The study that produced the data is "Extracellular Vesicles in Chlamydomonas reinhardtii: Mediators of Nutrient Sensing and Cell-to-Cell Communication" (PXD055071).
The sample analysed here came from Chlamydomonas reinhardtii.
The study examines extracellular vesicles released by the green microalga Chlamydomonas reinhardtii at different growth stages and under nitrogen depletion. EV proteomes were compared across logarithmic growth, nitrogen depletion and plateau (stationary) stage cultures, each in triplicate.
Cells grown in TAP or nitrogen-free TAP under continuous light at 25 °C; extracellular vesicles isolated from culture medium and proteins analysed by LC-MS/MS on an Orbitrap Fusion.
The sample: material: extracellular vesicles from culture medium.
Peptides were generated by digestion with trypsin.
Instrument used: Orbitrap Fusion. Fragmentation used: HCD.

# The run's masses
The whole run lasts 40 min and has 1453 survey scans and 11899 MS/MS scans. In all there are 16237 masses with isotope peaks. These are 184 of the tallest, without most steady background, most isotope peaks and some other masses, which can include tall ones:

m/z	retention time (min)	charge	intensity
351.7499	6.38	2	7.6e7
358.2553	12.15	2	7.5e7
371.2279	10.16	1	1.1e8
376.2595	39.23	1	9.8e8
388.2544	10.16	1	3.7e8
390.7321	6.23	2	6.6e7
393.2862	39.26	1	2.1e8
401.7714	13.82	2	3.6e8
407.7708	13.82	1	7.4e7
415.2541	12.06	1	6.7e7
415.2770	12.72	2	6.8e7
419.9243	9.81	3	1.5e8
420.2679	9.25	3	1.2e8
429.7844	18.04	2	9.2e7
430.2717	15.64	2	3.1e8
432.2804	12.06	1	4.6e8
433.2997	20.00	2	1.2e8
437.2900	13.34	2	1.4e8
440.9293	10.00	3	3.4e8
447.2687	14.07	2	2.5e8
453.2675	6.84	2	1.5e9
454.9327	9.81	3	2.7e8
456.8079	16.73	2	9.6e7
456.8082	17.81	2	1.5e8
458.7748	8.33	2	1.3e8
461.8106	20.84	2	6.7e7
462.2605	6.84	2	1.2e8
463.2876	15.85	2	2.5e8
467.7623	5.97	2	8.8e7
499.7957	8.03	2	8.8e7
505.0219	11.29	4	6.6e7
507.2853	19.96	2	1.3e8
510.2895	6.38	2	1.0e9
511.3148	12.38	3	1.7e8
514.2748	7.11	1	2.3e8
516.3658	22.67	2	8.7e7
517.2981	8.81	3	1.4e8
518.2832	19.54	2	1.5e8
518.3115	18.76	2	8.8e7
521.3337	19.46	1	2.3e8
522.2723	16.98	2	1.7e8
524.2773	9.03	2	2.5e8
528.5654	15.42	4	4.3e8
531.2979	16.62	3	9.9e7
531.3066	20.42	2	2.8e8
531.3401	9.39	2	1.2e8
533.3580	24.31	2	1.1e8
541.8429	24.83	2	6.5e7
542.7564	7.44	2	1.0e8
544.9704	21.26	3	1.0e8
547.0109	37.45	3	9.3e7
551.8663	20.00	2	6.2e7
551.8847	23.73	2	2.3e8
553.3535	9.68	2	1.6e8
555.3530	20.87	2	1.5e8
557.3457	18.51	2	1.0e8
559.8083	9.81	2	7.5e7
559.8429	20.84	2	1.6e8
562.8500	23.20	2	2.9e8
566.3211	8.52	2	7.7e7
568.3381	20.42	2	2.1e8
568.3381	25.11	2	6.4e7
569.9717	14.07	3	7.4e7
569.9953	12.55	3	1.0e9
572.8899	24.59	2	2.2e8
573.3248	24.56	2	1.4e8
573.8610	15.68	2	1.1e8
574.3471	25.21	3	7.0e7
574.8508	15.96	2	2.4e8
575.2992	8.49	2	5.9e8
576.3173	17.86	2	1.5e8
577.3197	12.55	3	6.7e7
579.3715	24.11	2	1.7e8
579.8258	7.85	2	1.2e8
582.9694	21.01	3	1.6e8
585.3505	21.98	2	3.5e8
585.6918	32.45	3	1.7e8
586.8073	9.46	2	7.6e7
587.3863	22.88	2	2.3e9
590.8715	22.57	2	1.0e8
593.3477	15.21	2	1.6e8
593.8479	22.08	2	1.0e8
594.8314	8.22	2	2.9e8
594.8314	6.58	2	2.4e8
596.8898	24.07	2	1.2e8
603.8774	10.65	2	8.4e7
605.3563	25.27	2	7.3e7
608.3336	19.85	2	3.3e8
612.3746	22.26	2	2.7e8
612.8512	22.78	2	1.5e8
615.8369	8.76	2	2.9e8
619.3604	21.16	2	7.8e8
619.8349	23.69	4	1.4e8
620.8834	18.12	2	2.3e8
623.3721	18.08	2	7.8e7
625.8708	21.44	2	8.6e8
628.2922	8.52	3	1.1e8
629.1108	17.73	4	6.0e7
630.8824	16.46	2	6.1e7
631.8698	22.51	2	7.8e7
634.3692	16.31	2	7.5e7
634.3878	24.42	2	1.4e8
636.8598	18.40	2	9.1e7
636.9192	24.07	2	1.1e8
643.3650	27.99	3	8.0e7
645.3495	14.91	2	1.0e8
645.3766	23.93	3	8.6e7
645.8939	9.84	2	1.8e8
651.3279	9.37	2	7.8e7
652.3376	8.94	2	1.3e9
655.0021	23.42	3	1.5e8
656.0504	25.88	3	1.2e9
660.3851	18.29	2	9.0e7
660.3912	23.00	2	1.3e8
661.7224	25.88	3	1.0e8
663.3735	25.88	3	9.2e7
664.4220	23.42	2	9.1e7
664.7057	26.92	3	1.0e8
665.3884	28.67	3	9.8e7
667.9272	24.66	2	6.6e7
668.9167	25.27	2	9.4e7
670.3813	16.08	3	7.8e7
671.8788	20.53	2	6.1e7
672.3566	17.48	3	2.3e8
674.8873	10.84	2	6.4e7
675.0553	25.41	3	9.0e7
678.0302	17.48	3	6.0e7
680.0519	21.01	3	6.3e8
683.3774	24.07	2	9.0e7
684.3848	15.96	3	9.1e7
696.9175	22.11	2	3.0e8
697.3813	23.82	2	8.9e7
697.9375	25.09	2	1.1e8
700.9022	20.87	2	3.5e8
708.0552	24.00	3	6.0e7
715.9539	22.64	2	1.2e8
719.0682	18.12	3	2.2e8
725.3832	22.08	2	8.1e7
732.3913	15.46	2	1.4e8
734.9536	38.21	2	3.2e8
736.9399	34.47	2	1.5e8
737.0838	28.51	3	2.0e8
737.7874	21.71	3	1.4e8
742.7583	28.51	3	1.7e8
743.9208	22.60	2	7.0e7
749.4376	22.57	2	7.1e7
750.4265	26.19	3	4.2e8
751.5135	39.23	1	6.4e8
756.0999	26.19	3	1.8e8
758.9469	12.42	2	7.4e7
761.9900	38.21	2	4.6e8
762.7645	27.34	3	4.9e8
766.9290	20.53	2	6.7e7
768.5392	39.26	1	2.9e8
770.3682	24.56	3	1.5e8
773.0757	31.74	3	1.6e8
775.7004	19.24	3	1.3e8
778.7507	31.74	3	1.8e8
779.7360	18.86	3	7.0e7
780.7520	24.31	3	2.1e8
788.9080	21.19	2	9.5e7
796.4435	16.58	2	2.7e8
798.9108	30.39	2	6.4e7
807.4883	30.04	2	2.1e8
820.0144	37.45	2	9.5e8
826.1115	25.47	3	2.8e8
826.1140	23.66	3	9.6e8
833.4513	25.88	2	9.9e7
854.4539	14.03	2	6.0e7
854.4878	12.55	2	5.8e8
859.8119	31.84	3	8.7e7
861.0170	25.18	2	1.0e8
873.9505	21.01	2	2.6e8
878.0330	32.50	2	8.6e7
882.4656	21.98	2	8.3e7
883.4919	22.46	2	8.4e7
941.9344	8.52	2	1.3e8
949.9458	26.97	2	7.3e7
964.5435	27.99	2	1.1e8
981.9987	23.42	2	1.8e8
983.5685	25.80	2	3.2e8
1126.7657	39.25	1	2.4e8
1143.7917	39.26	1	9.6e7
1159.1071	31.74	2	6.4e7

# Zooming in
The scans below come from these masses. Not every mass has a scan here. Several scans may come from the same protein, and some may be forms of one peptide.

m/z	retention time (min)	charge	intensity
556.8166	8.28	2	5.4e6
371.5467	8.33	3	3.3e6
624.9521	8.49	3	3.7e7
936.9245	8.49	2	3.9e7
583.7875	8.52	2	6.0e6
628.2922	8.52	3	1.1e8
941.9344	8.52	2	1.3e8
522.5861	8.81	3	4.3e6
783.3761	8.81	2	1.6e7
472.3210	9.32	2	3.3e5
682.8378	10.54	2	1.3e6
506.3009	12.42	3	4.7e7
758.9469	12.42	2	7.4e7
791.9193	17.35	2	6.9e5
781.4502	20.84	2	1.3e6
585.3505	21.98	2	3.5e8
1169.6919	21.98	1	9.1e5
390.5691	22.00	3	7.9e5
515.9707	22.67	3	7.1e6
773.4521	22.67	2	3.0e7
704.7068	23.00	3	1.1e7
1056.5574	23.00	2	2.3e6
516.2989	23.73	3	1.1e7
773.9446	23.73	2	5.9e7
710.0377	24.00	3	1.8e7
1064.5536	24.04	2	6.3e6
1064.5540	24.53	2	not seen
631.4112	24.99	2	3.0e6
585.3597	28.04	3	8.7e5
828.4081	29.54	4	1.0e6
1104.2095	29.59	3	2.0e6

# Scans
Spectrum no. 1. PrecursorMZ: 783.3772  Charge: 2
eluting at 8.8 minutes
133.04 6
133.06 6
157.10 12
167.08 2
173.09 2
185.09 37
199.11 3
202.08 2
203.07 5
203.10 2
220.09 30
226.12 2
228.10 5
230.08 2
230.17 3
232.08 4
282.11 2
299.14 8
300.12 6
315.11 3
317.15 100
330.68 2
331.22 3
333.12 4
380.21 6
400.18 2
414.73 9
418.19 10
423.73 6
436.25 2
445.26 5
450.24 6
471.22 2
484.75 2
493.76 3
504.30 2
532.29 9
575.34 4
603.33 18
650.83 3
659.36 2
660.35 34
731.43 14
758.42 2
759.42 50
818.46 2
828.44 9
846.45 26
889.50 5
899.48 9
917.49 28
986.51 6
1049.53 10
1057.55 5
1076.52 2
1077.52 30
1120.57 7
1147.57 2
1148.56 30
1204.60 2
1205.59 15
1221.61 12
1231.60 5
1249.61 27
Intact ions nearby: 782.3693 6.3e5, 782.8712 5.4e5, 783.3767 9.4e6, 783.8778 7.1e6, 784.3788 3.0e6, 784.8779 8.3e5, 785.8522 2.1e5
Suggested sequence: (+229.16)-TNSAGVSAC(+57.02)ATPSN [99%]
Protein: Uncharacterized protein (CHLRE_09g392867v5, A0A2K3DCH9)
Fragment assignments: C(cam) immonium 133.04; y1 133.06; internal GV 157.10; internal PS-H2O 167.08; internal AT 173.09; internal PS 185.09; internal TP 199.11; y2-H2O 202.08; y2-NH3 203.07; y2 220.09; tag ion 230.17; internal AC(+57.02) 232.08; y3-H2O 299.14; y3-NH3 300.12; internal C(+57.02)AT-H2O 315.11; y3 317.15; b1 331.22; internal C(+57.02)AT 333.12; y4-H2O 400.18; y4 418.19; b2 445.26; y5-H2O 471.22; a3 504.30; b3 532.29; a4 575.34; b4 603.33; b5 660.35; a6 731.43; b6 759.42; a7 818.46; b7-H2O 828.44; b7 846.45; a8 889.50; b8-H2O 899.48; b8 917.49; a9 1049.53; b9 1077.52; a10 1120.57; b10 1148.56; a11 1221.61; b11-H2O 1231.60; b11 1249.61

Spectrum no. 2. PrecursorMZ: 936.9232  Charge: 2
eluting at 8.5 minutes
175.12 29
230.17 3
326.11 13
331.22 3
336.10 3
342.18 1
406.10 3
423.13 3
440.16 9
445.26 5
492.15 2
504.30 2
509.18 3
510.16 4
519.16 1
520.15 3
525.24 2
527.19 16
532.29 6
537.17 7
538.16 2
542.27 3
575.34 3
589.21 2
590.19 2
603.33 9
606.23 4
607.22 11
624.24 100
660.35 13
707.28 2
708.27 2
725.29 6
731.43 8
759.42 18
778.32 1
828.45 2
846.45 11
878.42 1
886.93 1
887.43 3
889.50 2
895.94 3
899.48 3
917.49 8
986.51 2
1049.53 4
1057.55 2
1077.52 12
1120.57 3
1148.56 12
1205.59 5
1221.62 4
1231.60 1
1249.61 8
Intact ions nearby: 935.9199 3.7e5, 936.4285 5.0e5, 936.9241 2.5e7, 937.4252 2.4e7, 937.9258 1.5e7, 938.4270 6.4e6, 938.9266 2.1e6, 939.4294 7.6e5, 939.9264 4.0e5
Relative to scan 1, this peptide measures about 307.09 Da heavier. Recurring here: that scan's b4, b5, b6, b7, b8, b9, b10 and b11. Shifted by that mass: that scan's y1 to 440.16 (y3 here), y2 to 527.19 (y4 here), y3 to 624.24 (y5 here), y4 to 725.29 (y6 here).
Suggested sequence: (+229.16)-TNSAGVSAC(+57.02)ATPSNC(+47.98)R [90%]
Protein: Uncharacterized protein (CHLRE_09g392867v5, A0A2K3DCH9)
Fragment assignments: y1 175.12; tag ion 230.17; y2 326.11; b1 331.22; y3-NH3 423.13; y3 440.16; b2 445.26; a3 504.30; y4-H2O 509.18; y4-NH3 510.16; y4 527.19; b3 532.29; a4 575.34; b4 603.33; y5-H2O 606.23; y5-NH3 607.22; y5 624.24; b5 660.35; y6-H2O 707.28; y6-NH3 708.27; y6 725.29; a6 731.43; b6 759.42; y7-H2O 778.32; b7-H2O 828.45; b7 846.45; a8 889.50; b8-H2O 899.48; b8 917.49; a9 1049.53; b9 1077.52; a10 1120.57; b10 1148.56; a11 1221.62; b11-H2O 1231.60; b11 1249.61

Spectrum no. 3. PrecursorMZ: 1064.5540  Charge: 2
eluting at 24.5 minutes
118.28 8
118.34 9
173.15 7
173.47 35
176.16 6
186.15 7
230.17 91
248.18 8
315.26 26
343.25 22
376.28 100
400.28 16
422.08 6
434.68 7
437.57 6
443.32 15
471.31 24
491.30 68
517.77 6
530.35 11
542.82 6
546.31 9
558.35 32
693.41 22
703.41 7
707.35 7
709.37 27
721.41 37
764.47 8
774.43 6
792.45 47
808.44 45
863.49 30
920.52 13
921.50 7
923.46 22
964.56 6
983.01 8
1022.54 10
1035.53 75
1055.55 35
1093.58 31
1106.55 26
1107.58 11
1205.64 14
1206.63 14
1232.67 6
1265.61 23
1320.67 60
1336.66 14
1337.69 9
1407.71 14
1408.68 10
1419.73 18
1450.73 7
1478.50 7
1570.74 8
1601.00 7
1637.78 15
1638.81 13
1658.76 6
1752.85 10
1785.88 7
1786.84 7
Suggested sequence: (+229.16)-LGASYAAGDAVDVW(+31.99)DK(+229.16) [90%]
Protein: Uncharacterized protein (CHLRE_09g392867v5, A0A2K3DCH9)
Fragment assignments: tag ion 230.17; a1 315.26; b1 343.25; y1 376.28; b2 400.28; a3 443.32; b3 471.31; y2 491.30; b4 558.35; a5 693.41; b5-H2O 703.41; y3 709.37; b5 721.41; b6-H2O 774.43; b6 792.45; y4 808.44; b7 863.49; b8 920.52; y5 923.46; y6 1022.54; b9 1035.53; p-H2O²⁺ 1055.55; y7 1093.58; b10 1106.55; b11 1205.64; y9 1265.61; b12 1320.67; y10 1336.66; y11 1407.71; b13 1419.73; y12 1570.74; b14 1637.78; b15 1752.85; y15 1785.88

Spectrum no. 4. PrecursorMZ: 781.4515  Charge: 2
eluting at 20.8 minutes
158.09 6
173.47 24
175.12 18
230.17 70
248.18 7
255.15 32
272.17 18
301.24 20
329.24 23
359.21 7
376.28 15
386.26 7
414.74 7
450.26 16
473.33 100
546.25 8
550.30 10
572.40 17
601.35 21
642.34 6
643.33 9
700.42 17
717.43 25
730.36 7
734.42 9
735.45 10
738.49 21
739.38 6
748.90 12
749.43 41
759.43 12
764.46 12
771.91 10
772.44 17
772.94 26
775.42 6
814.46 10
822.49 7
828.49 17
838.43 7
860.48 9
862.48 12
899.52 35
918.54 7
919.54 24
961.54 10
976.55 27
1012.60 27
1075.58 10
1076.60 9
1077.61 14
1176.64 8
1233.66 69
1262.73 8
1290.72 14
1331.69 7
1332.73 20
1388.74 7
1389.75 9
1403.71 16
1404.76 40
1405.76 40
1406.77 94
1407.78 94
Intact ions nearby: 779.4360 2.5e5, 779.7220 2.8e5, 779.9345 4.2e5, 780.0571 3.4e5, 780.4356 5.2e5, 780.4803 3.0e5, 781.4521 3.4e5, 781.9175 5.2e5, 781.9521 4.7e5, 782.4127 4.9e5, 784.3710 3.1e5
Suggested sequence: none found

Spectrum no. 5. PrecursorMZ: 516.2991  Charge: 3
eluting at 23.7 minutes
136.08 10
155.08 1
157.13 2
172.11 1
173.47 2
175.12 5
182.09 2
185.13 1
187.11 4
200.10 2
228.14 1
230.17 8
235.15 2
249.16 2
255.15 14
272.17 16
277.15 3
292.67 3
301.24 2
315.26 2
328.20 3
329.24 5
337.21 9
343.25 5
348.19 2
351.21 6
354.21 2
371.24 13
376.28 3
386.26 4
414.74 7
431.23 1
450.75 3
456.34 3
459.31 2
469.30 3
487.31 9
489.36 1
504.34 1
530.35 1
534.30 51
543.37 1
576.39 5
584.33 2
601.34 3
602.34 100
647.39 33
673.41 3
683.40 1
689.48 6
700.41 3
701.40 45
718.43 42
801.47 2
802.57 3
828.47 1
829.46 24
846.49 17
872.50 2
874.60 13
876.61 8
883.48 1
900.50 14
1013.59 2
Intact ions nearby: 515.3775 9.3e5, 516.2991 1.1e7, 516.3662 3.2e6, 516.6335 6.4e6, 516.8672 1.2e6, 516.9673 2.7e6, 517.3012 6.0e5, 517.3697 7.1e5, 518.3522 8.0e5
Suggested sequence: (+229.16)-VGTN(+0.98)VQALYVPR [99%]
Protein: Uncharacterized protein (CHLRE_09g392867v5, A0A2K3DCH9)
Fragment assignments: Y immonium 136.08; internal AL-CO 157.13; internal QA-CO 172.11; y1 175.12; internal AL 185.13; internal QA 200.10; internal VQ 228.14; tag ion 230.17; internal LY-CO 249.16; y2-NH3 255.15; y2 272.17; internal LY 277.15; a1 301.24; b1 329.24; internal ALY 348.19; y6-NH3²⁺ 351.21; y3-NH3 354.21; y3 371.24; b2 386.26; a3 459.31; b3-H2O 469.30; b3 487.31; y4 534.30; b4-H2O 584.33; b4 602.34; y5 647.39; a5 673.41; b5-H2O 683.40; b5 701.40; y6 718.43; a6 801.47; b6 829.46; y7 846.49; a7 872.50; b7-NH3 883.48; b7 900.50; b8 1013.59

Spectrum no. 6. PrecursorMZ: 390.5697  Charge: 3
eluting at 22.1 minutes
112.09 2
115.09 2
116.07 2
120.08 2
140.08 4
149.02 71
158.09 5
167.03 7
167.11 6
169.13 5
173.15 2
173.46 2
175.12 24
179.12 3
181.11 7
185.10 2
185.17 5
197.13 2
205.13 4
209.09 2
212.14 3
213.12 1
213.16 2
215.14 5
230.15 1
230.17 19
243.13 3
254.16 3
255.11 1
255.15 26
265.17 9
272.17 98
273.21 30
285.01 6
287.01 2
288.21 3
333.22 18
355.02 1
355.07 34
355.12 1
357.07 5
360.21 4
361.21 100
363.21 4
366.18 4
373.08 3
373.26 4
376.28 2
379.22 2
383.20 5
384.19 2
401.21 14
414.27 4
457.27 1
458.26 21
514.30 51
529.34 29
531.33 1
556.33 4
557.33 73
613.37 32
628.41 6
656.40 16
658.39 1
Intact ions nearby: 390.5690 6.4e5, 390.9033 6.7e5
Suggested sequence: (+229.16)-MPVVIEPR [99%]
Protein: Uncharacterized protein (CHLRE_09g392867v5, A0A2K3DCH9)
Fragment assignments: R-NH3 immonium 112.09; y1-NH3 158.09; internal PV-CO 169.13; y1 175.12; internal VI-CO 185.17; internal PV 197.13; internal VI 213.16; internal IE-CO 215.14; tag ion 230.17; internal IE 243.13; y2-H2O 254.16; y2-NH3 255.15; y2 272.17; a1 333.22; b1 361.21; y3-H2O 383.20; y3 401.21; b2 458.26; y4 514.30; a3 529.34; b3 557.33; y5 613.37; a4 628.41; b4 656.40

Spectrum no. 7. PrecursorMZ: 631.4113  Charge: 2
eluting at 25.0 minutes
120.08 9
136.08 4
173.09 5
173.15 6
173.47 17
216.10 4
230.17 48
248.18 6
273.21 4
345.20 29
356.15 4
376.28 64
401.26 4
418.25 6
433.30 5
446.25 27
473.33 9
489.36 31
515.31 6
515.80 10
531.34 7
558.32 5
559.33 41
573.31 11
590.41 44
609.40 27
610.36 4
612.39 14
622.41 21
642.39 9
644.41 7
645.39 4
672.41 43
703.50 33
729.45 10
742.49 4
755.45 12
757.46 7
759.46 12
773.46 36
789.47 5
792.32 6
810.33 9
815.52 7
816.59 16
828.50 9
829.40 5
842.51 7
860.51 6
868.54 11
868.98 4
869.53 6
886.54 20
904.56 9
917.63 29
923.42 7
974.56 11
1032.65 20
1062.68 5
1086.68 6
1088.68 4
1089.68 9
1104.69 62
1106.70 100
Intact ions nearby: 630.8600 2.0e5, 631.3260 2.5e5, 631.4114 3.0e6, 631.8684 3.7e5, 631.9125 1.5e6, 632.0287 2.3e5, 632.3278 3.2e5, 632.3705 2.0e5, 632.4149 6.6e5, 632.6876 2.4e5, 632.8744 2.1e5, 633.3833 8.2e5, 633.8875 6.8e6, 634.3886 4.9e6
Suggested sequence: (+229.16)-DTLLTIK(+229.16) [99%]
Protein: Uncharacterized protein (CHLRE_09g392867v5, A0A2K3DCH9)
Fragment assignments: tag ion 230.17; b1 345.20; y1 376.28; a2 418.25; b2 446.25; y2 489.36; a3 531.34; b3 559.33; y3 590.41; p-H2O²⁺ 622.41; b4 672.41; y4 703.50; b5-H2O 755.45; b5 773.46; b6-H2O 868.54; b6 886.54; y6 917.63

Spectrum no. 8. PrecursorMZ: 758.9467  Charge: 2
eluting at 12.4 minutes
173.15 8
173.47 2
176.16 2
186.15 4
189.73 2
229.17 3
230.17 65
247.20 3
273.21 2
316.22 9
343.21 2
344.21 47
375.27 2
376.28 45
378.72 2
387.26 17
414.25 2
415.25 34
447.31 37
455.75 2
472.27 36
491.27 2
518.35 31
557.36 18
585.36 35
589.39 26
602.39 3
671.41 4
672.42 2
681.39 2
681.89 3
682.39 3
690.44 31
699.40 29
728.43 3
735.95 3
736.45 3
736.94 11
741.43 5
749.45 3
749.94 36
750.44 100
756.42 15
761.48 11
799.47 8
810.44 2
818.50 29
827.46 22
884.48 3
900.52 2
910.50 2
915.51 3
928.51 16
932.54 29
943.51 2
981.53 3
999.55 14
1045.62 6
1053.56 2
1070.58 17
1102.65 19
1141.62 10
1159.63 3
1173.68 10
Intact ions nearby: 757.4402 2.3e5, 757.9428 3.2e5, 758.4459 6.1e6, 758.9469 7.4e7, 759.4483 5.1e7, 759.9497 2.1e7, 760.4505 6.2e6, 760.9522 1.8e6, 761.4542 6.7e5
Suggested sequence: (+229.16)-NAGLNGATAAAK(+229.16) [99%]
Protein: Uncharacterized protein (CHLRE_09g392867v5, A0A2K3DCH9)
Fragment assignments: tag ion 230.17; a1 316.22; b1 344.21; y1 376.28; a2 387.26; b2 415.25; y2 447.31; b3 472.27; y3 518.35; a4 557.36; b4 585.36; y4 589.39; a5 671.41; y5-H2O 672.42; b5-H2O 681.39; y5 690.44; b5 699.40; a6 728.43; p-H2O²⁺ 749.94; p-NH3²⁺ 750.44; b6 756.42; y6 761.48; a7 799.47; b7-NH3 810.44; y7 818.50; b7 827.46; a8 900.52; b8-H2O 910.50; y8-NH3 915.51; b8 928.51; y8 932.54; b9-H2O 981.53; b9 999.55; y9 1045.62; b10-NH3 1053.56; b10 1070.58; y10 1102.65; b11 1141.62; y11 1173.68

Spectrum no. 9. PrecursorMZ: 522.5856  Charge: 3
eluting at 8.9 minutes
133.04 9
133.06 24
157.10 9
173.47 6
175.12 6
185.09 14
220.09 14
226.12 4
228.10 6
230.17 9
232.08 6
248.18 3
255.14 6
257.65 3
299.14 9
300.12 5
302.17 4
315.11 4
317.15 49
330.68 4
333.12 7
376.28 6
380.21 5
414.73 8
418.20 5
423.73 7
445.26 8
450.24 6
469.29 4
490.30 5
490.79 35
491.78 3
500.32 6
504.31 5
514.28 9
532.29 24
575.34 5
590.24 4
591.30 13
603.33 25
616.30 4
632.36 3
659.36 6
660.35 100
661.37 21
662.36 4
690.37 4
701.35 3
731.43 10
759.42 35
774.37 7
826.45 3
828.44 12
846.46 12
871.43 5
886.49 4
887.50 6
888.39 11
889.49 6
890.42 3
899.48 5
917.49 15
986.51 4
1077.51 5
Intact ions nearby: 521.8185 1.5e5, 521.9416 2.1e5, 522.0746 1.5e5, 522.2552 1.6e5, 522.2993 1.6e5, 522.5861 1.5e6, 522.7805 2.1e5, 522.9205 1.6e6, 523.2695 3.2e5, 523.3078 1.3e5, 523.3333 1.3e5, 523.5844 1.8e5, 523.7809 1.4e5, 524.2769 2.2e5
The same neutral mass as scan 1, in a different charge state and at about the same time. Recurring here: that scan's b6, b7, b8, b9, y1, y2, y3 and y4.
Suggested sequence: (+229.16)-TNSAGVSAC(+57.02)ATPSN [99%]
Protein: Uncharacterized protein (CHLRE_09g392867v5, A0A2K3DCH9)
Fragment assignments: C(cam) immonium 133.04; y1 133.06; internal GV 157.10; internal PS 185.09; y2 220.09; tag ion 230.17; internal AC(+57.02) 232.08; y3-H2O 299.14; y3-NH3 300.12; internal C(+57.02)AT-H2O 315.11; y3 317.15; internal C(+57.02)AT 333.12; y4 418.20; b2 445.26; b3-H2O 514.28; b3 532.29; a4 575.34; b4 603.33; a5 632.36; b5 660.35; a6 731.43; b6 759.42; b7-H2O 828.44; b7 846.46; y9-H2O 888.39; a8 889.49; b8-H2O 899.48; b8 917.49; b9 1077.51

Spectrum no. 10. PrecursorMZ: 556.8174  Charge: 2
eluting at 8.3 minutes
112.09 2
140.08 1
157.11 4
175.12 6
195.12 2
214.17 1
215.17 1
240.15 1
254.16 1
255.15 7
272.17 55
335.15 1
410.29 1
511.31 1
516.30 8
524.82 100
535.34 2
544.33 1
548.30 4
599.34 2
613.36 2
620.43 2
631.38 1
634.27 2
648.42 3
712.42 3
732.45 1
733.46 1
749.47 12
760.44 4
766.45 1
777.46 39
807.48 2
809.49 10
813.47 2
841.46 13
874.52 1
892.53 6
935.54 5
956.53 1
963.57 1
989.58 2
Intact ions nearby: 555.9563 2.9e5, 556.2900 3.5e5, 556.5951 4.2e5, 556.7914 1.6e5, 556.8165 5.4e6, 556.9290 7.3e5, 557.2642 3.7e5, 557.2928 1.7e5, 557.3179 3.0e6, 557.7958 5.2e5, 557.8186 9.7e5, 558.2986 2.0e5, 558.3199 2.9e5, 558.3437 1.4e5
Relative to scan 6, this peptide measures about 57.07 Da lighter. The peaks in common include that scan's y1, y2 and y5. Shifted by that mass: that scan's b4 to 599.34 (b5 here).
Suggested sequence: RM(+15.99)PVVIEPR [98%]
Protein: Uncharacterized protein (CHLRE_09g392867v5, A0A2K3DCH9)
Fragment assignments: R-NH3 immonium 112.09; y1-H2O 157.11; y1 175.12; b2-CH4SO 240.15; y2-H2O 254.16; y2-NH3 255.15; y2 272.17; p-CH4SO²⁺ 524.82; b5-CH4SO 535.34; p-NH3²⁺ 548.30; b5 599.34; y5 613.36; b6-CH4SO 648.42; b6 712.42; b7-CH4SO 777.46; y7 809.49; a7 813.47; b7 841.46; b8-CH4SO 874.52; y8-CH4SO 892.53; y8 956.53

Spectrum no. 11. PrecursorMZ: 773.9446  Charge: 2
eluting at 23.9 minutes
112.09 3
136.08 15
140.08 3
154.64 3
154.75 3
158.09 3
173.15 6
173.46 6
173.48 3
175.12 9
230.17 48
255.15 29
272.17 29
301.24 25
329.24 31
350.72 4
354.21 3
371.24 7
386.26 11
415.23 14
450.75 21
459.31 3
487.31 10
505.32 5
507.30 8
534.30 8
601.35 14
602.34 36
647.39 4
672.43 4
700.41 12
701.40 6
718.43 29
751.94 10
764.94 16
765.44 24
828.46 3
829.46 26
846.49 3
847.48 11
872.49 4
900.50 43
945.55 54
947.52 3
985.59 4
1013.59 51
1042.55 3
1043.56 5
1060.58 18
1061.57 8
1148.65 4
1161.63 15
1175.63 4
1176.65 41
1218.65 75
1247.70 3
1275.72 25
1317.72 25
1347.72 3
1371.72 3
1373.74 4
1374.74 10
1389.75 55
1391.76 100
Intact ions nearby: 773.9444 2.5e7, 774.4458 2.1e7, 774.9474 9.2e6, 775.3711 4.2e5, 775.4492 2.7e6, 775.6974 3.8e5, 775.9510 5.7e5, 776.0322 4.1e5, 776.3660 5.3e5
Same neutral mass as scan 5, in a different charge state and at about the same time. Shared peaks include that scan's b8, y1, y2, y3, y4, y5, y6 and y7.
Suggested sequence: (+229.16)-VGTN(+0.98)VQALYVPR [98%]
Protein: Uncharacterized protein (CHLRE_09g392867v5, A0A2K3DCH9)
Fragment assignments: R-NH3 immonium 112.09; Y immonium 136.08; y1-NH3 158.09; y1 175.12; tag ion 230.17; y2-NH3 255.15; y2 272.17; a1 301.24; b1 329.24; y3-NH3 354.21; y3 371.24; b2 386.26; y7-NH3²⁺ 415.23; a3 459.31; b3 487.31; y4 534.30; b4 602.34; y5 647.39; b5 701.40; y6 718.43; p-H2O²⁺ 764.94; p-NH3²⁺ 765.44; b6 829.46; y7 846.49; b7 900.50; y8 945.55; a8 985.59; b8 1013.59; y9-NH3 1043.56; y9 1060.58; a9 1148.65; y10 1161.63; b9 1176.65; y11 1218.65; b10 1275.72

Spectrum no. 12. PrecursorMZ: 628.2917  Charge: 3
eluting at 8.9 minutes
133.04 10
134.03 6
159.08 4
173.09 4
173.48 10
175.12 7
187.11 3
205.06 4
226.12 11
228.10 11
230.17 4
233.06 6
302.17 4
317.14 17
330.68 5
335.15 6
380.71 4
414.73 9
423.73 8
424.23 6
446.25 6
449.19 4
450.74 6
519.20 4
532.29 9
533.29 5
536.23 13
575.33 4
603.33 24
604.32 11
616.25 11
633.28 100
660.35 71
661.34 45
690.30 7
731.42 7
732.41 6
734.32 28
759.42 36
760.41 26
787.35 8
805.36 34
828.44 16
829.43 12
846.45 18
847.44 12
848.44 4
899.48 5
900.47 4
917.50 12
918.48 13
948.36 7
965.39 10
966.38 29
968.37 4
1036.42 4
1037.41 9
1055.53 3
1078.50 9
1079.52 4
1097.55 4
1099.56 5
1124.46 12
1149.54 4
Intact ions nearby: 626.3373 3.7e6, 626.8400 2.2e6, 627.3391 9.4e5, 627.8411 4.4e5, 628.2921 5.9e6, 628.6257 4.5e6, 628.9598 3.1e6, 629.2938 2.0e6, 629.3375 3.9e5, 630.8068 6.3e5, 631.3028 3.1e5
Suggested sequence: unassigned

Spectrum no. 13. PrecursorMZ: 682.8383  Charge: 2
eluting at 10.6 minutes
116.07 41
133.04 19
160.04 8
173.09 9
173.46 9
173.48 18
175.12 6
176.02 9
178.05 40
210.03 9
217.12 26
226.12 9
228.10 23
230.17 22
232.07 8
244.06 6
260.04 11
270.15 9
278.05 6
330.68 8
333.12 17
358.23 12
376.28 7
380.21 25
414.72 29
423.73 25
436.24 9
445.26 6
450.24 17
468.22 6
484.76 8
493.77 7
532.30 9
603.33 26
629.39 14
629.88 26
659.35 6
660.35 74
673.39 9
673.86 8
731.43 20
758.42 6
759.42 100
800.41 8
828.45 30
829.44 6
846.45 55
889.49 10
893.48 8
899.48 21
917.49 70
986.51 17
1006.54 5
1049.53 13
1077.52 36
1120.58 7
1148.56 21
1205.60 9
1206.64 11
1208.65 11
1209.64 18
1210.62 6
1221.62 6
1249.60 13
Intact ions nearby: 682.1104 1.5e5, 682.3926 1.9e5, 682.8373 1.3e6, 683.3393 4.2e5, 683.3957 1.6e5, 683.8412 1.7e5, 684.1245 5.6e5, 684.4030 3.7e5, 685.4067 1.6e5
Relative to scan 9, the neutral mass is about 201.07 Da lighter. Shared peaks include scan 9's b2, b3, b4, b5, b6, b7, b8 and b9. Moved by the same mass: scan 9's y3 to 116.07 (y1 here), y4 to 217.12 (y2 here).
Suggested sequence: (+229.16)-TNSAGVSAC(+57.02)ATP [99%]
Protein: Uncharacterized protein (CHLRE_09g392867v5, A0A2K3DCH9)
Fragment assignments: y1 116.07; C(cam) immonium 133.04; internal AT 173.09; y2 217.12; tag ion 230.17; internal AC(+57.02) 232.07; y3-H2O 270.15; internal C(+57.02)AT 333.12; b2 445.26; b3 532.30; b4 603.33; b5 660.35; a6 731.43; b6 759.42; b7-H2O 828.45; b7 846.45; a8 889.49; b8-H2O 899.48; b8 917.49; a9 1049.53; b9 1077.52; b10 1148.56; b11 1249.60

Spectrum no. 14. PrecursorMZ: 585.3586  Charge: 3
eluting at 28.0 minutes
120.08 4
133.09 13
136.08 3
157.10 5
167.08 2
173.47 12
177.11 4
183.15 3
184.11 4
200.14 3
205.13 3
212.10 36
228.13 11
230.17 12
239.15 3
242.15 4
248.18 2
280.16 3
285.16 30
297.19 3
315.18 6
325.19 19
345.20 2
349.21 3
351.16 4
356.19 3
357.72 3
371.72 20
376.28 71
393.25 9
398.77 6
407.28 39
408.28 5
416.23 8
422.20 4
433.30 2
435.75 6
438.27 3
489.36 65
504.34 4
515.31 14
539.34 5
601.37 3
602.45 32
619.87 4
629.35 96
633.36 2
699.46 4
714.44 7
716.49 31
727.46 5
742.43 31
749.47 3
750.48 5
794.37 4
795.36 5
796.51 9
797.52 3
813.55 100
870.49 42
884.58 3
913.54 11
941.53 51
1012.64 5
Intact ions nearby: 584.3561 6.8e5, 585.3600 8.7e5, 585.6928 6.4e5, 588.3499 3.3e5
Suggested sequence: (+229.16)-DAVNIAGAPNLLK(+229.16) [99%]
Protein: Uncharacterized protein (CHLRE_09g392867v5, A0A2K3DCH9)
Fragment assignments: internal PN-CO 184.11; internal NI-CO 200.14; internal PN 212.10; internal NI 228.13; tag ion 230.17; internal IAG 242.15; internal AVN 285.16; internal PNL 325.19; b1 345.20; internal NIAG 356.19; y1 376.28; y5-NH3²⁺ 398.77; b2 416.23; internal PNLL 438.27; y2 489.36; b3 515.31; y3 602.45; b4 629.35; y4-NH3 699.46; a5 714.44; y4 716.49; b5 742.43; y5-NH3 796.51; y5 813.55; b7 870.49; y6 884.58; a8 913.54; b8 941.53; y8 1012.64

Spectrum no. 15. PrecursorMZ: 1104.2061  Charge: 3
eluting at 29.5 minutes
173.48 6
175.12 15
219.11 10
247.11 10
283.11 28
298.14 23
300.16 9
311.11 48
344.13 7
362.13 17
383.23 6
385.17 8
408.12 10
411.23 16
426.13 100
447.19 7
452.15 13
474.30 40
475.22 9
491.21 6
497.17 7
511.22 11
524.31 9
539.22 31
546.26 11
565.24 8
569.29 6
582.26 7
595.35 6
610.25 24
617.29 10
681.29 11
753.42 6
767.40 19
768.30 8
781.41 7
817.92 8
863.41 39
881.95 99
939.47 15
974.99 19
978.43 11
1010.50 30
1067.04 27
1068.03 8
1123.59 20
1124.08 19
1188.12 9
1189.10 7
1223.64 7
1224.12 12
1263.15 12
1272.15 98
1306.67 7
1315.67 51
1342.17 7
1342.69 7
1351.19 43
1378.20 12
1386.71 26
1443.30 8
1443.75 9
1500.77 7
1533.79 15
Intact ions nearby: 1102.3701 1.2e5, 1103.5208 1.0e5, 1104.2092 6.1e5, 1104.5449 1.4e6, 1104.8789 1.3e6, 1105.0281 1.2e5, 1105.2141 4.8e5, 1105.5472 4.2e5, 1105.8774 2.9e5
Suggested sequence: M(+15.99)YDLAASPAEILAADGATPTK(+229.16)DNC(+57.02)DSVIR [99%]
Protein: Uncharacterized protein (CHLRE_09g392867v5, A0A2K3DCH9)
Fragment assignments: y1 175.12; b2-CH4SO 247.11; a2 283.11; internal PAE 298.14; internal DLA 300.16; b2 311.11; b3-CH4SO 362.13; internal SPAE 385.17; b3-H2O 408.12; internal PAEI 411.23; b3 426.13; y4 474.30; b4-CH4SO 475.22; a4 511.22; internal PAEIL 524.31; b4 539.22; b5-CH4SO 546.26; a5 582.26; internal PAEILA 595.35; b5 610.25; b6-CH4SO 617.29; b6 681.29; y11²⁺ 767.40; y12²⁺ 817.92; y7 863.41; y14²⁺ 881.95; y15²⁺ 939.47; y16²⁺ 974.99; y8 978.43; y17²⁺ 1010.50; y18²⁺ 1067.04; y19²⁺ 1123.59; y21²⁺ 1223.64; y22-H2O²⁺ 1263.15; y22²⁺ 1272.15; y23-H2O²⁺ 1306.67; y23²⁺ 1315.67; y24²⁺ 1351.19; y25-NH3²⁺ 1378.20; y25²⁺ 1386.71; y27²⁺ 1500.77; y11 1533.79

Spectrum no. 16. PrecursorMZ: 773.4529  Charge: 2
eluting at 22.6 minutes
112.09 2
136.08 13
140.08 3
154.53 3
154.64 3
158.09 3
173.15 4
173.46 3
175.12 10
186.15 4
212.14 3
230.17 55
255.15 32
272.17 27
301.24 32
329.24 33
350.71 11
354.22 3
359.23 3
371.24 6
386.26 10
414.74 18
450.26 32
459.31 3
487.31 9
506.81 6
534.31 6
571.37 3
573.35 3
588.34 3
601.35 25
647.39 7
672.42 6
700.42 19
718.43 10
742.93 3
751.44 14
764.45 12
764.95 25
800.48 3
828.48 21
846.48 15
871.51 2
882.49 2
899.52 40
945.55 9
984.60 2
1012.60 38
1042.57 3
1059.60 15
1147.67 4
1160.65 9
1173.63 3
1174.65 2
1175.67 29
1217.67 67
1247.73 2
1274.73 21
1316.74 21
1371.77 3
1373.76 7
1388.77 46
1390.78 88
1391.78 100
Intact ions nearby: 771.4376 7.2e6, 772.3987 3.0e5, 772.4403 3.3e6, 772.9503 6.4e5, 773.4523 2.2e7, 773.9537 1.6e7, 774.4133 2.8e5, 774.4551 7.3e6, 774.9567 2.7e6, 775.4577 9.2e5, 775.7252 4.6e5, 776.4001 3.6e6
Compared with scan 11, this peptide measures about 0.98 Da lighter. Recurring here: that scan's y1, y2, y3, y4, y5, y6, y7 and y8. Moved by the same mass: that scan's b4 to 601.35, b5 to 700.42, b6 to 828.48, b7 to 899.52, b8 to 1012.60.
Suggested sequence: (+229.16)-VGTNVQALYVPR [99%]
Protein: Uncharacterized protein (CHLRE_09g392867v5, A0A2K3DCH9)
Fragment assignments: R-NH3 immonium 112.09; Y immonium 136.08; y1-NH3 158.09; y1 175.12; tag ion 230.17; y2-NH3 255.15; y2 272.17; a1 301.24; b1 329.24; y3-NH3 354.22; y3 371.24; b2 386.26; a3 459.31; b3 487.31; y4 534.31; a4 573.35; b4 601.35; y5 647.39; a5 672.42; b5 700.42; y6 718.43; p-H2O²⁺ 764.45; p-NH3²⁺ 764.95; a6 800.48; b6 828.48; y7 846.48; b7-NH3 882.49; b7 899.52; y8 945.55; b8 1012.60; y9-NH3 1042.57; y9 1059.60; a9 1147.67; y10 1160.65; b9 1175.67; y11 1217.67; b10 1274.73

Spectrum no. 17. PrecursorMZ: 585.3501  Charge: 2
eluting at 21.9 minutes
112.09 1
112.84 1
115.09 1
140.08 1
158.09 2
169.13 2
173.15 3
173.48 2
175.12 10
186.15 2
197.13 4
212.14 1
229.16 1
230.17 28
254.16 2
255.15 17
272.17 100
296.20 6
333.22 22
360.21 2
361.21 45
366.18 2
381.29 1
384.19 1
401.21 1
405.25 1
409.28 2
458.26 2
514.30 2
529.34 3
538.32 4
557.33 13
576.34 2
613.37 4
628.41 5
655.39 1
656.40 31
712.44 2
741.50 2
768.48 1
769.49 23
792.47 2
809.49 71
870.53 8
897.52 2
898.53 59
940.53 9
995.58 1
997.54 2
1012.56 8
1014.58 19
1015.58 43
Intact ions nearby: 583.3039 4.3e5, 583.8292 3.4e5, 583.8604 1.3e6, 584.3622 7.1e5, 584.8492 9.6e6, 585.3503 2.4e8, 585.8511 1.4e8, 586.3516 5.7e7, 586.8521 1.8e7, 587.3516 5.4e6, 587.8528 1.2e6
Same neutral mass as scan 6, in a different charge state and at about the same time. Shared peaks include scan 6's b2, b3, b4, y1, y2, y3, y4 and y5.
Suggested sequence: (+229.16)-MPVVIEPR [99%]
Protein: Uncharacterized protein (CHLRE_09g392867v5, A0A2K3DCH9)
Fragment assignments: R-NH3 immonium 112.09; y1-NH3 158.09; internal PV-CO 169.13; y1 175.12; internal PV 197.13; tag ion 230.17; y2-H2O 254.16; y2-NH3 255.15; y2 272.17; internal PVV 296.20; a1 333.22; b1 361.21; y3-NH3 384.19; y3 401.21; y7²⁺ 405.25; internal PVVI 409.28; b2 458.26; y4 514.30; a3 529.34; internal PVVIE 538.32; b3 557.33; p-H2O²⁺ 576.34; y5 613.37; a4 628.41; b4 656.40; y6 712.44; a5 741.50; b5 769.49; y7-NH3 792.47; y7 809.49; a6 870.53; b6 898.53; b7 995.58

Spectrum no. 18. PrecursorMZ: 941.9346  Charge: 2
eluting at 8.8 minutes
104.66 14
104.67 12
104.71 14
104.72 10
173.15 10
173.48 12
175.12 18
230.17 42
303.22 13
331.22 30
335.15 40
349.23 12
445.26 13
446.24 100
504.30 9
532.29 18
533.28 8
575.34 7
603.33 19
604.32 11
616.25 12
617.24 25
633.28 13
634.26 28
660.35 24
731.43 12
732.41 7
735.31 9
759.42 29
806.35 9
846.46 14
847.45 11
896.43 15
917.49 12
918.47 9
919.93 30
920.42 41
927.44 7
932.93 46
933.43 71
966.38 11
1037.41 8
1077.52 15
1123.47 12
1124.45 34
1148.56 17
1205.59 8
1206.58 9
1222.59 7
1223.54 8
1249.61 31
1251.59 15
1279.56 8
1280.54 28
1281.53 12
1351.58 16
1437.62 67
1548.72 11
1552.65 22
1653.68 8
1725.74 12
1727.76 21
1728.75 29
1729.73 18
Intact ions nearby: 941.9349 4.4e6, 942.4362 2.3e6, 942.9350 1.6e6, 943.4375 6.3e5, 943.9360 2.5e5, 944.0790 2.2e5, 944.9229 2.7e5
Against scan 2, the neutral mass is about 10.02 Da heavier. The peaks in common include that scan's b5, b6, b7, b8, b9, b10, b11 and y1. Shifted by that mass: scan 2's y5 to 634.26, y6 to 735.31.
Suggested sequence: (+229.16)-TNSAGVSAC(+57.02)ATPSN(+0.98)C(+57.02)R [99%]
Protein: Uncharacterized protein (CHLRE_09g392867v5, A0A2K3DCH9)
Fragment assignments: y1 175.12; tag ion 230.17; a1 303.22; b1 331.22; y2 335.15; b2 445.26; a3 504.30; b3 532.29; a4 575.34; b4 603.33; y5-H2O 616.25; y5-NH3 617.24; y5 634.26; b5 660.35; a6 731.43; y6 735.31; b6 759.42; y7 806.35; b7 846.46; b8 917.49; p-H2O²⁺ 932.93; p-NH3²⁺ 933.43; y8 966.38; y9 1037.41; b9 1077.52; y10 1124.45; b10 1148.56; b11 1249.61; y12 1280.54; y13 1351.58; b14 1548.72; y15 1552.65

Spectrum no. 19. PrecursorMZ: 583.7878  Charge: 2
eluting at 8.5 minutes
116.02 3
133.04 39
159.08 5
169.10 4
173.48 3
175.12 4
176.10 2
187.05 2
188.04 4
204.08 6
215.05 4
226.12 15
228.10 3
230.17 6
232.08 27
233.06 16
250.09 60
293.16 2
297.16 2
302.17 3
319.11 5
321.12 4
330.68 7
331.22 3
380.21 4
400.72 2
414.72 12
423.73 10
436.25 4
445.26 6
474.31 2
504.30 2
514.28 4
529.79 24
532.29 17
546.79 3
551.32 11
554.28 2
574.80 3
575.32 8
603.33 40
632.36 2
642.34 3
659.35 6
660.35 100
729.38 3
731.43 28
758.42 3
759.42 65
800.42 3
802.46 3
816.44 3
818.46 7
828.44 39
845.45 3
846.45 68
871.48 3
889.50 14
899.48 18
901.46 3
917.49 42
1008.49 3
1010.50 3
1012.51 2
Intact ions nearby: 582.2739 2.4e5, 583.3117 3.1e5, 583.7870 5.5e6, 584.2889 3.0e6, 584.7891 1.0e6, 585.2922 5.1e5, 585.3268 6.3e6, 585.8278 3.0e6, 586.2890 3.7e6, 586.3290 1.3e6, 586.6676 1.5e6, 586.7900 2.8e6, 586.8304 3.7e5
Against scan 13, this peptide measures about 198.10 Da lighter. Recurring here: that scan's b2, b3, b4, b5, b6, b7 and b8.
Suggested sequence: (+229.16)-TNSAGVSAC(+57.02)A [99%]
Protein: Uncharacterized protein (CHLRE_09g392867v5, A0A2K3DCH9)
Fragment assignments: C(cam) immonium 133.04; internal SA 159.08; tag ion 230.17; y2-H2O 232.08; y2 250.09; internal SAC(+57.02) 319.11; y3 321.12; b1 331.22; b2 445.26; a3 504.30; b3-H2O 514.28; b3 532.29; b4 603.33; a5 632.36; b5-H2O 642.34; b5 660.35; a6 731.43; b6 759.42; a7 818.46; b7-H2O 828.44; b7 846.45; a8 889.50; b8-H2O 899.48; b8 917.49

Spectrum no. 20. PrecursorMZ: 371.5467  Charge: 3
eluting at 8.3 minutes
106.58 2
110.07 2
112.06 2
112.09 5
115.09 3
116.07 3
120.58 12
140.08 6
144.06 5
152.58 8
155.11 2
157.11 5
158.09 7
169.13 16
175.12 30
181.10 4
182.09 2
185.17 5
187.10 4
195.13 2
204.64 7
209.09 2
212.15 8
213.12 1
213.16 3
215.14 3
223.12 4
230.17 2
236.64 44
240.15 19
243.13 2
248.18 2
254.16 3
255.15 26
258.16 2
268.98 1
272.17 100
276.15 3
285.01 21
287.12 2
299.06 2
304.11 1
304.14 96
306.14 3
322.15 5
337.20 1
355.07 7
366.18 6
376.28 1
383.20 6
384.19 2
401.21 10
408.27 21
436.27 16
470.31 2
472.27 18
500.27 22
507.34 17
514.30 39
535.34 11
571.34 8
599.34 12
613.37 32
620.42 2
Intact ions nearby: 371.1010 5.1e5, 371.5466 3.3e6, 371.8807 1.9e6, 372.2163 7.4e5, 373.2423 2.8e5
Same neutral mass as scan 10, at another charge and at about the same time. The peaks in common include scan 10's b5, y1, y2 and y5.
Suggested sequence: RM(+15.99)PVVIEPR [99%]
Protein: Uncharacterized protein (CHLRE_09g392867v5, A0A2K3DCH9)
Fragment assignments: R-NH3 immonium 112.09; b2-NH3²⁺ 144.06; b2²⁺ 152.58; y1-H2O 157.11; y1-NH3 158.09; y1 175.12; internal VI-CO 185.17; internal VI 213.16; internal IE-CO 215.14; b2-CH4SO 240.15; internal IE 243.13; y2-H2O 254.16; y2-NH3 255.15; y2 272.17; a2 276.15; b2-NH3 287.12; b2 304.14; b3-CH4SO 337.20; y3-H2O 383.20; y3-NH3 384.19; y3 401.21; b4-CH4SO 436.27; a4 472.27; b4 500.27; y4 514.30; b5-CH4SO 535.34; a5 571.34; b5 599.34; y5 613.37

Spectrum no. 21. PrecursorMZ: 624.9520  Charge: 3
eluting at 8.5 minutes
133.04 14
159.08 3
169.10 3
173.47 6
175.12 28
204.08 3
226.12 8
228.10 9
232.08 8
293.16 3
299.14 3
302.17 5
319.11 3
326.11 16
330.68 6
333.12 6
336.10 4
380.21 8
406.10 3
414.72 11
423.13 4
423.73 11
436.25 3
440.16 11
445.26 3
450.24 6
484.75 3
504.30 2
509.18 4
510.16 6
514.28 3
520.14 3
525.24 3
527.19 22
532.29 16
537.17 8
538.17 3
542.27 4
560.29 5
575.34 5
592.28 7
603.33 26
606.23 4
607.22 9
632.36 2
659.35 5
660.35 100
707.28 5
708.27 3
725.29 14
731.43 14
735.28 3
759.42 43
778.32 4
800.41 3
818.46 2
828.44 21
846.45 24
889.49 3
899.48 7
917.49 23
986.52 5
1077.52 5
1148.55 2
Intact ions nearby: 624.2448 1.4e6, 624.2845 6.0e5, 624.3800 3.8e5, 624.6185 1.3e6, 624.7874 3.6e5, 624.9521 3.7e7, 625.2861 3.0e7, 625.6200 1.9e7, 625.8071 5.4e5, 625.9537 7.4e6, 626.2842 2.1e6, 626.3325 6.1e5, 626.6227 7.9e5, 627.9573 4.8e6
Same neutral mass as scan 2, in a different charge state and at about the same time. The peaks in common include scan 2's b8, b9, b10, y1, y2, y3, y4 and y6.
Suggested sequence: (+229.16)-TNSAGVSAC(+57.02)ATPSNC(+47.98)R [90%]
Protein: Uncharacterized protein (CHLRE_09g392867v5, A0A2K3DCH9)
Fragment assignments: C(cam) immonium 133.04; internal SA 159.08; y1 175.12; internal AC(+57.02)-CO 204.08; internal AC(+57.02) 232.08; internal PSN 299.14; internal SAC(+57.02) 319.11; y2 326.11; internal C(+57.02)AT 333.12; y3-NH3 423.13; y3 440.16; b2 445.26; a3 504.30; y4-H2O 509.18; y4-NH3 510.16; b3-H2O 514.28; y4 527.19; b3 532.29; a4 575.34; b4 603.33; y5-H2O 606.23; y5-NH3 607.22; a5 632.36; b5 660.35; y6-H2O 707.28; y6 725.29; a6 731.43; b6 759.42; y7-H2O 778.32; a7 818.46; b7-H2O 828.44; b7 846.45; a8 889.49; b8-H2O 899.48; b8 917.49; b9 1077.52; b10 1148.55

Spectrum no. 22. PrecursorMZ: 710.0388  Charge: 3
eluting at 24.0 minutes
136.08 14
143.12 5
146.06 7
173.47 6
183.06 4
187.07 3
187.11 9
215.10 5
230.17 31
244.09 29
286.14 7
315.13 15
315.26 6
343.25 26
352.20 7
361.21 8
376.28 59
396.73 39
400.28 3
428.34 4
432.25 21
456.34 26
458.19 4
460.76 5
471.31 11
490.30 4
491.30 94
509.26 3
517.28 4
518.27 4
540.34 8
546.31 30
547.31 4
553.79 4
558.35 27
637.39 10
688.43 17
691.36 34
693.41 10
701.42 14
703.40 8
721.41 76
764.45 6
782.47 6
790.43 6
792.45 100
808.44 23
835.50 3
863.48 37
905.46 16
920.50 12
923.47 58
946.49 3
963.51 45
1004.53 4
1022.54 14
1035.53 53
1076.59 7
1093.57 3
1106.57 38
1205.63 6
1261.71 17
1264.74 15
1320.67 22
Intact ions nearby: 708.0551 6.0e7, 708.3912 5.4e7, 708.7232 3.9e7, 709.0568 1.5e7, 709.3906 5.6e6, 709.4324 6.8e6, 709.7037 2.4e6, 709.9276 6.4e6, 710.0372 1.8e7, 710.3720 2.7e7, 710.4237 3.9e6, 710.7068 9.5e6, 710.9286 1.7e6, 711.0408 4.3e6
Same neutral mass as scan 3, in a different charge state. Recurring here: scan 3's b11, b12, y1, y2, y4, y5, y6 and y7.
Suggested sequence: (+229.16)-LGASYAAGDAVDVW(+31.99)DK(+229.16) [90%]
Protein: Uncharacterized protein (CHLRE_09g392867v5, A0A2K3DCH9)
Fragment assignments: Y immonium 136.08; internal DA 187.07; internal VD-CO 187.11; internal VD 215.10; tag ion 230.17; internal AGD 244.09; internal DAV 286.14; internal AAGD 315.13; a1 315.26; b1 343.25; y1 376.28; b2 400.28; b3 471.31; y2 491.30; b4-H2O 540.34; b4 558.35; y3-H2O 691.36; a5 693.41; b5-H2O 703.40; b5 721.41; a6 764.45; y4-H2O 790.43; b6 792.45; y4 808.44; b7 863.48; y5-H2O 905.46; b8 920.50; y5 923.47; y6-H2O 1004.53; y6 1022.54; b9 1035.53; y7 1093.57; b10 1106.57; b11 1205.63; b12 1320.67

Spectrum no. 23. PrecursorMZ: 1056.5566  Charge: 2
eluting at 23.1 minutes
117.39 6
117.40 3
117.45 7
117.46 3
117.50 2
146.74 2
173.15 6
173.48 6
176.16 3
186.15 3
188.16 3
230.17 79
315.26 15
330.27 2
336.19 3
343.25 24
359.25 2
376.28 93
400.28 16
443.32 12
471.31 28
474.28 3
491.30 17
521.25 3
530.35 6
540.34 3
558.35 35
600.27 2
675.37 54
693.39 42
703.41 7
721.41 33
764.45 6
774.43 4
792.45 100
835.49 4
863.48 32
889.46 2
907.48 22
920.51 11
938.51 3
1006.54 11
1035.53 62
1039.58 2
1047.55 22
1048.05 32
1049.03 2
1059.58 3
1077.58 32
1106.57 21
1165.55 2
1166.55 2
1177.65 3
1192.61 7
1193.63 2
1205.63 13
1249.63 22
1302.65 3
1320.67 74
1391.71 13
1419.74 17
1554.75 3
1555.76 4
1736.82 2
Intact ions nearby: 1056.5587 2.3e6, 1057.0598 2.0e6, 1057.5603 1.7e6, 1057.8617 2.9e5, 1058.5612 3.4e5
Relative to scan 3, the neutral mass is about 15.99 Da lighter. Recurring here: scan 3's b8, b9, b10, b11, b12, b13, y1 and y2. Moved by the same mass: scan 3's y5 to 907.48, y6 to 1006.54, y7 to 1077.58, y9 to 1249.63, y11 to 1391.71.
Suggested sequence: (+229.16)-LGASYAAGDAVDVW(+15.99)DK(+229.16) [90%]
Protein: Uncharacterized protein (CHLRE_09g392867v5, A0A2K3DCH9)
Fragment assignments: tag ion 230.17; a1 315.26; b1 343.25; y1-NH3 359.25; y1 376.28; b2 400.28; a3 443.32; b3 471.31; y2-NH3 474.28; y2 491.30; a4 530.35; b4-H2O 540.34; b4 558.35; y3-H2O 675.37; b5-H2O 703.41; b5 721.41; a6 764.45; b6-H2O 774.43; b6 792.45; a7 835.49; b7 863.48; y5-H2O 889.46; y5 907.48; b8 920.51; y6 1006.54; b9 1035.53; p-H2O²⁺ 1047.55; p-NH3²⁺ 1048.05; y7-H2O 1059.58; y7 1077.58; b10 1106.57; a11 1177.65; y8 1192.61; b11 1205.63; y9 1249.63; b12-H2O 1302.65; b12 1320.67; y11 1391.71; b13 1419.74; b15 1736.82

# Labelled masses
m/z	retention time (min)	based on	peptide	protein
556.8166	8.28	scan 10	RM(+15.99)PVVIEPR	Uncharacterized protein (A0A2K3DCH9)
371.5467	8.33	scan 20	RM(+15.99)PVVIEPR	Uncharacterized protein (A0A2K3DCH9)
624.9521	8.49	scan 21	(+229.16)-TNSAGVSAC(+57.02)ATPSNC(+47.98)R	Uncharacterized protein (A0A2K3DCH9)
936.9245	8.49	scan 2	(+229.16)-TNSAGVSAC(+57.02)ATPSNC(+47.98)R	Uncharacterized protein (A0A2K3DCH9)
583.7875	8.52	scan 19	(+229.16)-TNSAGVSAC(+57.02)A	Uncharacterized protein (A0A2K3DCH9)
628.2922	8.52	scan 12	not assigned	-
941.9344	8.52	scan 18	(+229.16)-TNSAGVSAC(+57.02)ATPSN(+0.98)C(+57.02)R	Uncharacterized protein (A0A2K3DCH9)
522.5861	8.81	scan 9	(+229.16)-TNSAGVSAC(+57.02)ATPSN	Uncharacterized protein (A0A2K3DCH9)
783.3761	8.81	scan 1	(+229.16)-TNSAGVSAC(+57.02)ATPSN	Uncharacterized protein (A0A2K3DCH9)
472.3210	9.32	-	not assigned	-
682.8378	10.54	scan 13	(+229.16)-TNSAGVSAC(+57.02)ATP	Uncharacterized protein (A0A2K3DCH9)
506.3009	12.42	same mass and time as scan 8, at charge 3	(+229.16)-NAGLNGATAAAK(+229.16)	Uncharacterized protein (A0A2K3DCH9)
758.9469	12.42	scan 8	(+229.16)-NAGLNGATAAAK(+229.16)	Uncharacterized protein (A0A2K3DCH9)
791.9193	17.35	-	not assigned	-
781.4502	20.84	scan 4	not assigned	-
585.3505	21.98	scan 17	(+229.16)-MPVVIEPR	Uncharacterized protein (A0A2K3DCH9)
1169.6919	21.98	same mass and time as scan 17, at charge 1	(+229.16)-MPVVIEPR	Uncharacterized protein (A0A2K3DCH9)
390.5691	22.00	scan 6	(+229.16)-MPVVIEPR	Uncharacterized protein (A0A2K3DCH9)
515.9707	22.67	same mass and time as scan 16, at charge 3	(+229.16)-VGTNVQALYVPR	Uncharacterized protein (A0A2K3DCH9)
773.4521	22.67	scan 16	(+229.16)-VGTNVQALYVPR	Uncharacterized protein (A0A2K3DCH9)
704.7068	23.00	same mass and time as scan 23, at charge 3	(+229.16)-LGASYAAGDAVDVW(+15.99)DK(+229.16)	Uncharacterized protein (A0A2K3DCH9)
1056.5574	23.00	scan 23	(+229.16)-LGASYAAGDAVDVW(+15.99)DK(+229.16)	Uncharacterized protein (A0A2K3DCH9)
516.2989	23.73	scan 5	(+229.16)-VGTN(+0.98)VQALYVPR	Uncharacterized protein (A0A2K3DCH9)
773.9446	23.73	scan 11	(+229.16)-VGTN(+0.98)VQALYVPR	Uncharacterized protein (A0A2K3DCH9)
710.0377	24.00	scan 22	(+229.16)-LGASYAAGDAVDVW(+31.99)DK(+229.16)	Uncharacterized protein (A0A2K3DCH9)
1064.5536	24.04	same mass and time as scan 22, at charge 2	(+229.16)-LGASYAAGDAVDVW(+31.99)DK(+229.16)	Uncharacterized protein (A0A2K3DCH9)
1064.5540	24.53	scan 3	(+229.16)-LGASYAAGDAVDVW(+31.99)DK(+229.16)	Uncharacterized protein (A0A2K3DCH9)
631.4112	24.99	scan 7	(+229.16)-DTLLTIK(+229.16)	Uncharacterized protein (A0A2K3DCH9)
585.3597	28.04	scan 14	(+229.16)-DAVNIAGAPNLLK(+229.16)	Uncharacterized protein (A0A2K3DCH9)
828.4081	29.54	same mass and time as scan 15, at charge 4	M(+15.99)YDLAASPAEILAADGATPTK(+229.16)DNC(+57.02)DSVIR	Uncharacterized protein (A0A2K3DCH9)
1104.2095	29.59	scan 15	M(+15.99)YDLAASPAEILAADGATPTK(+229.16)DNC(+57.02)DSVIR	Uncharacterized protein (A0A2K3DCH9)

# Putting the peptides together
- Scans 1, 2, 3, 5, 6, 7, 8, 9, 10, 11, 13, 14, 15, 16, 17, 18, 19, 20, 21, 22 and 23: 12 peptides of Uncharacterized protein (CHLRE_09g392867v5, A0A2K3DCH9). These scans cover residues 2553-2565, 2641-2656, 2673-2707, 2711-2731 and 2869-2897 of its 4389 residues.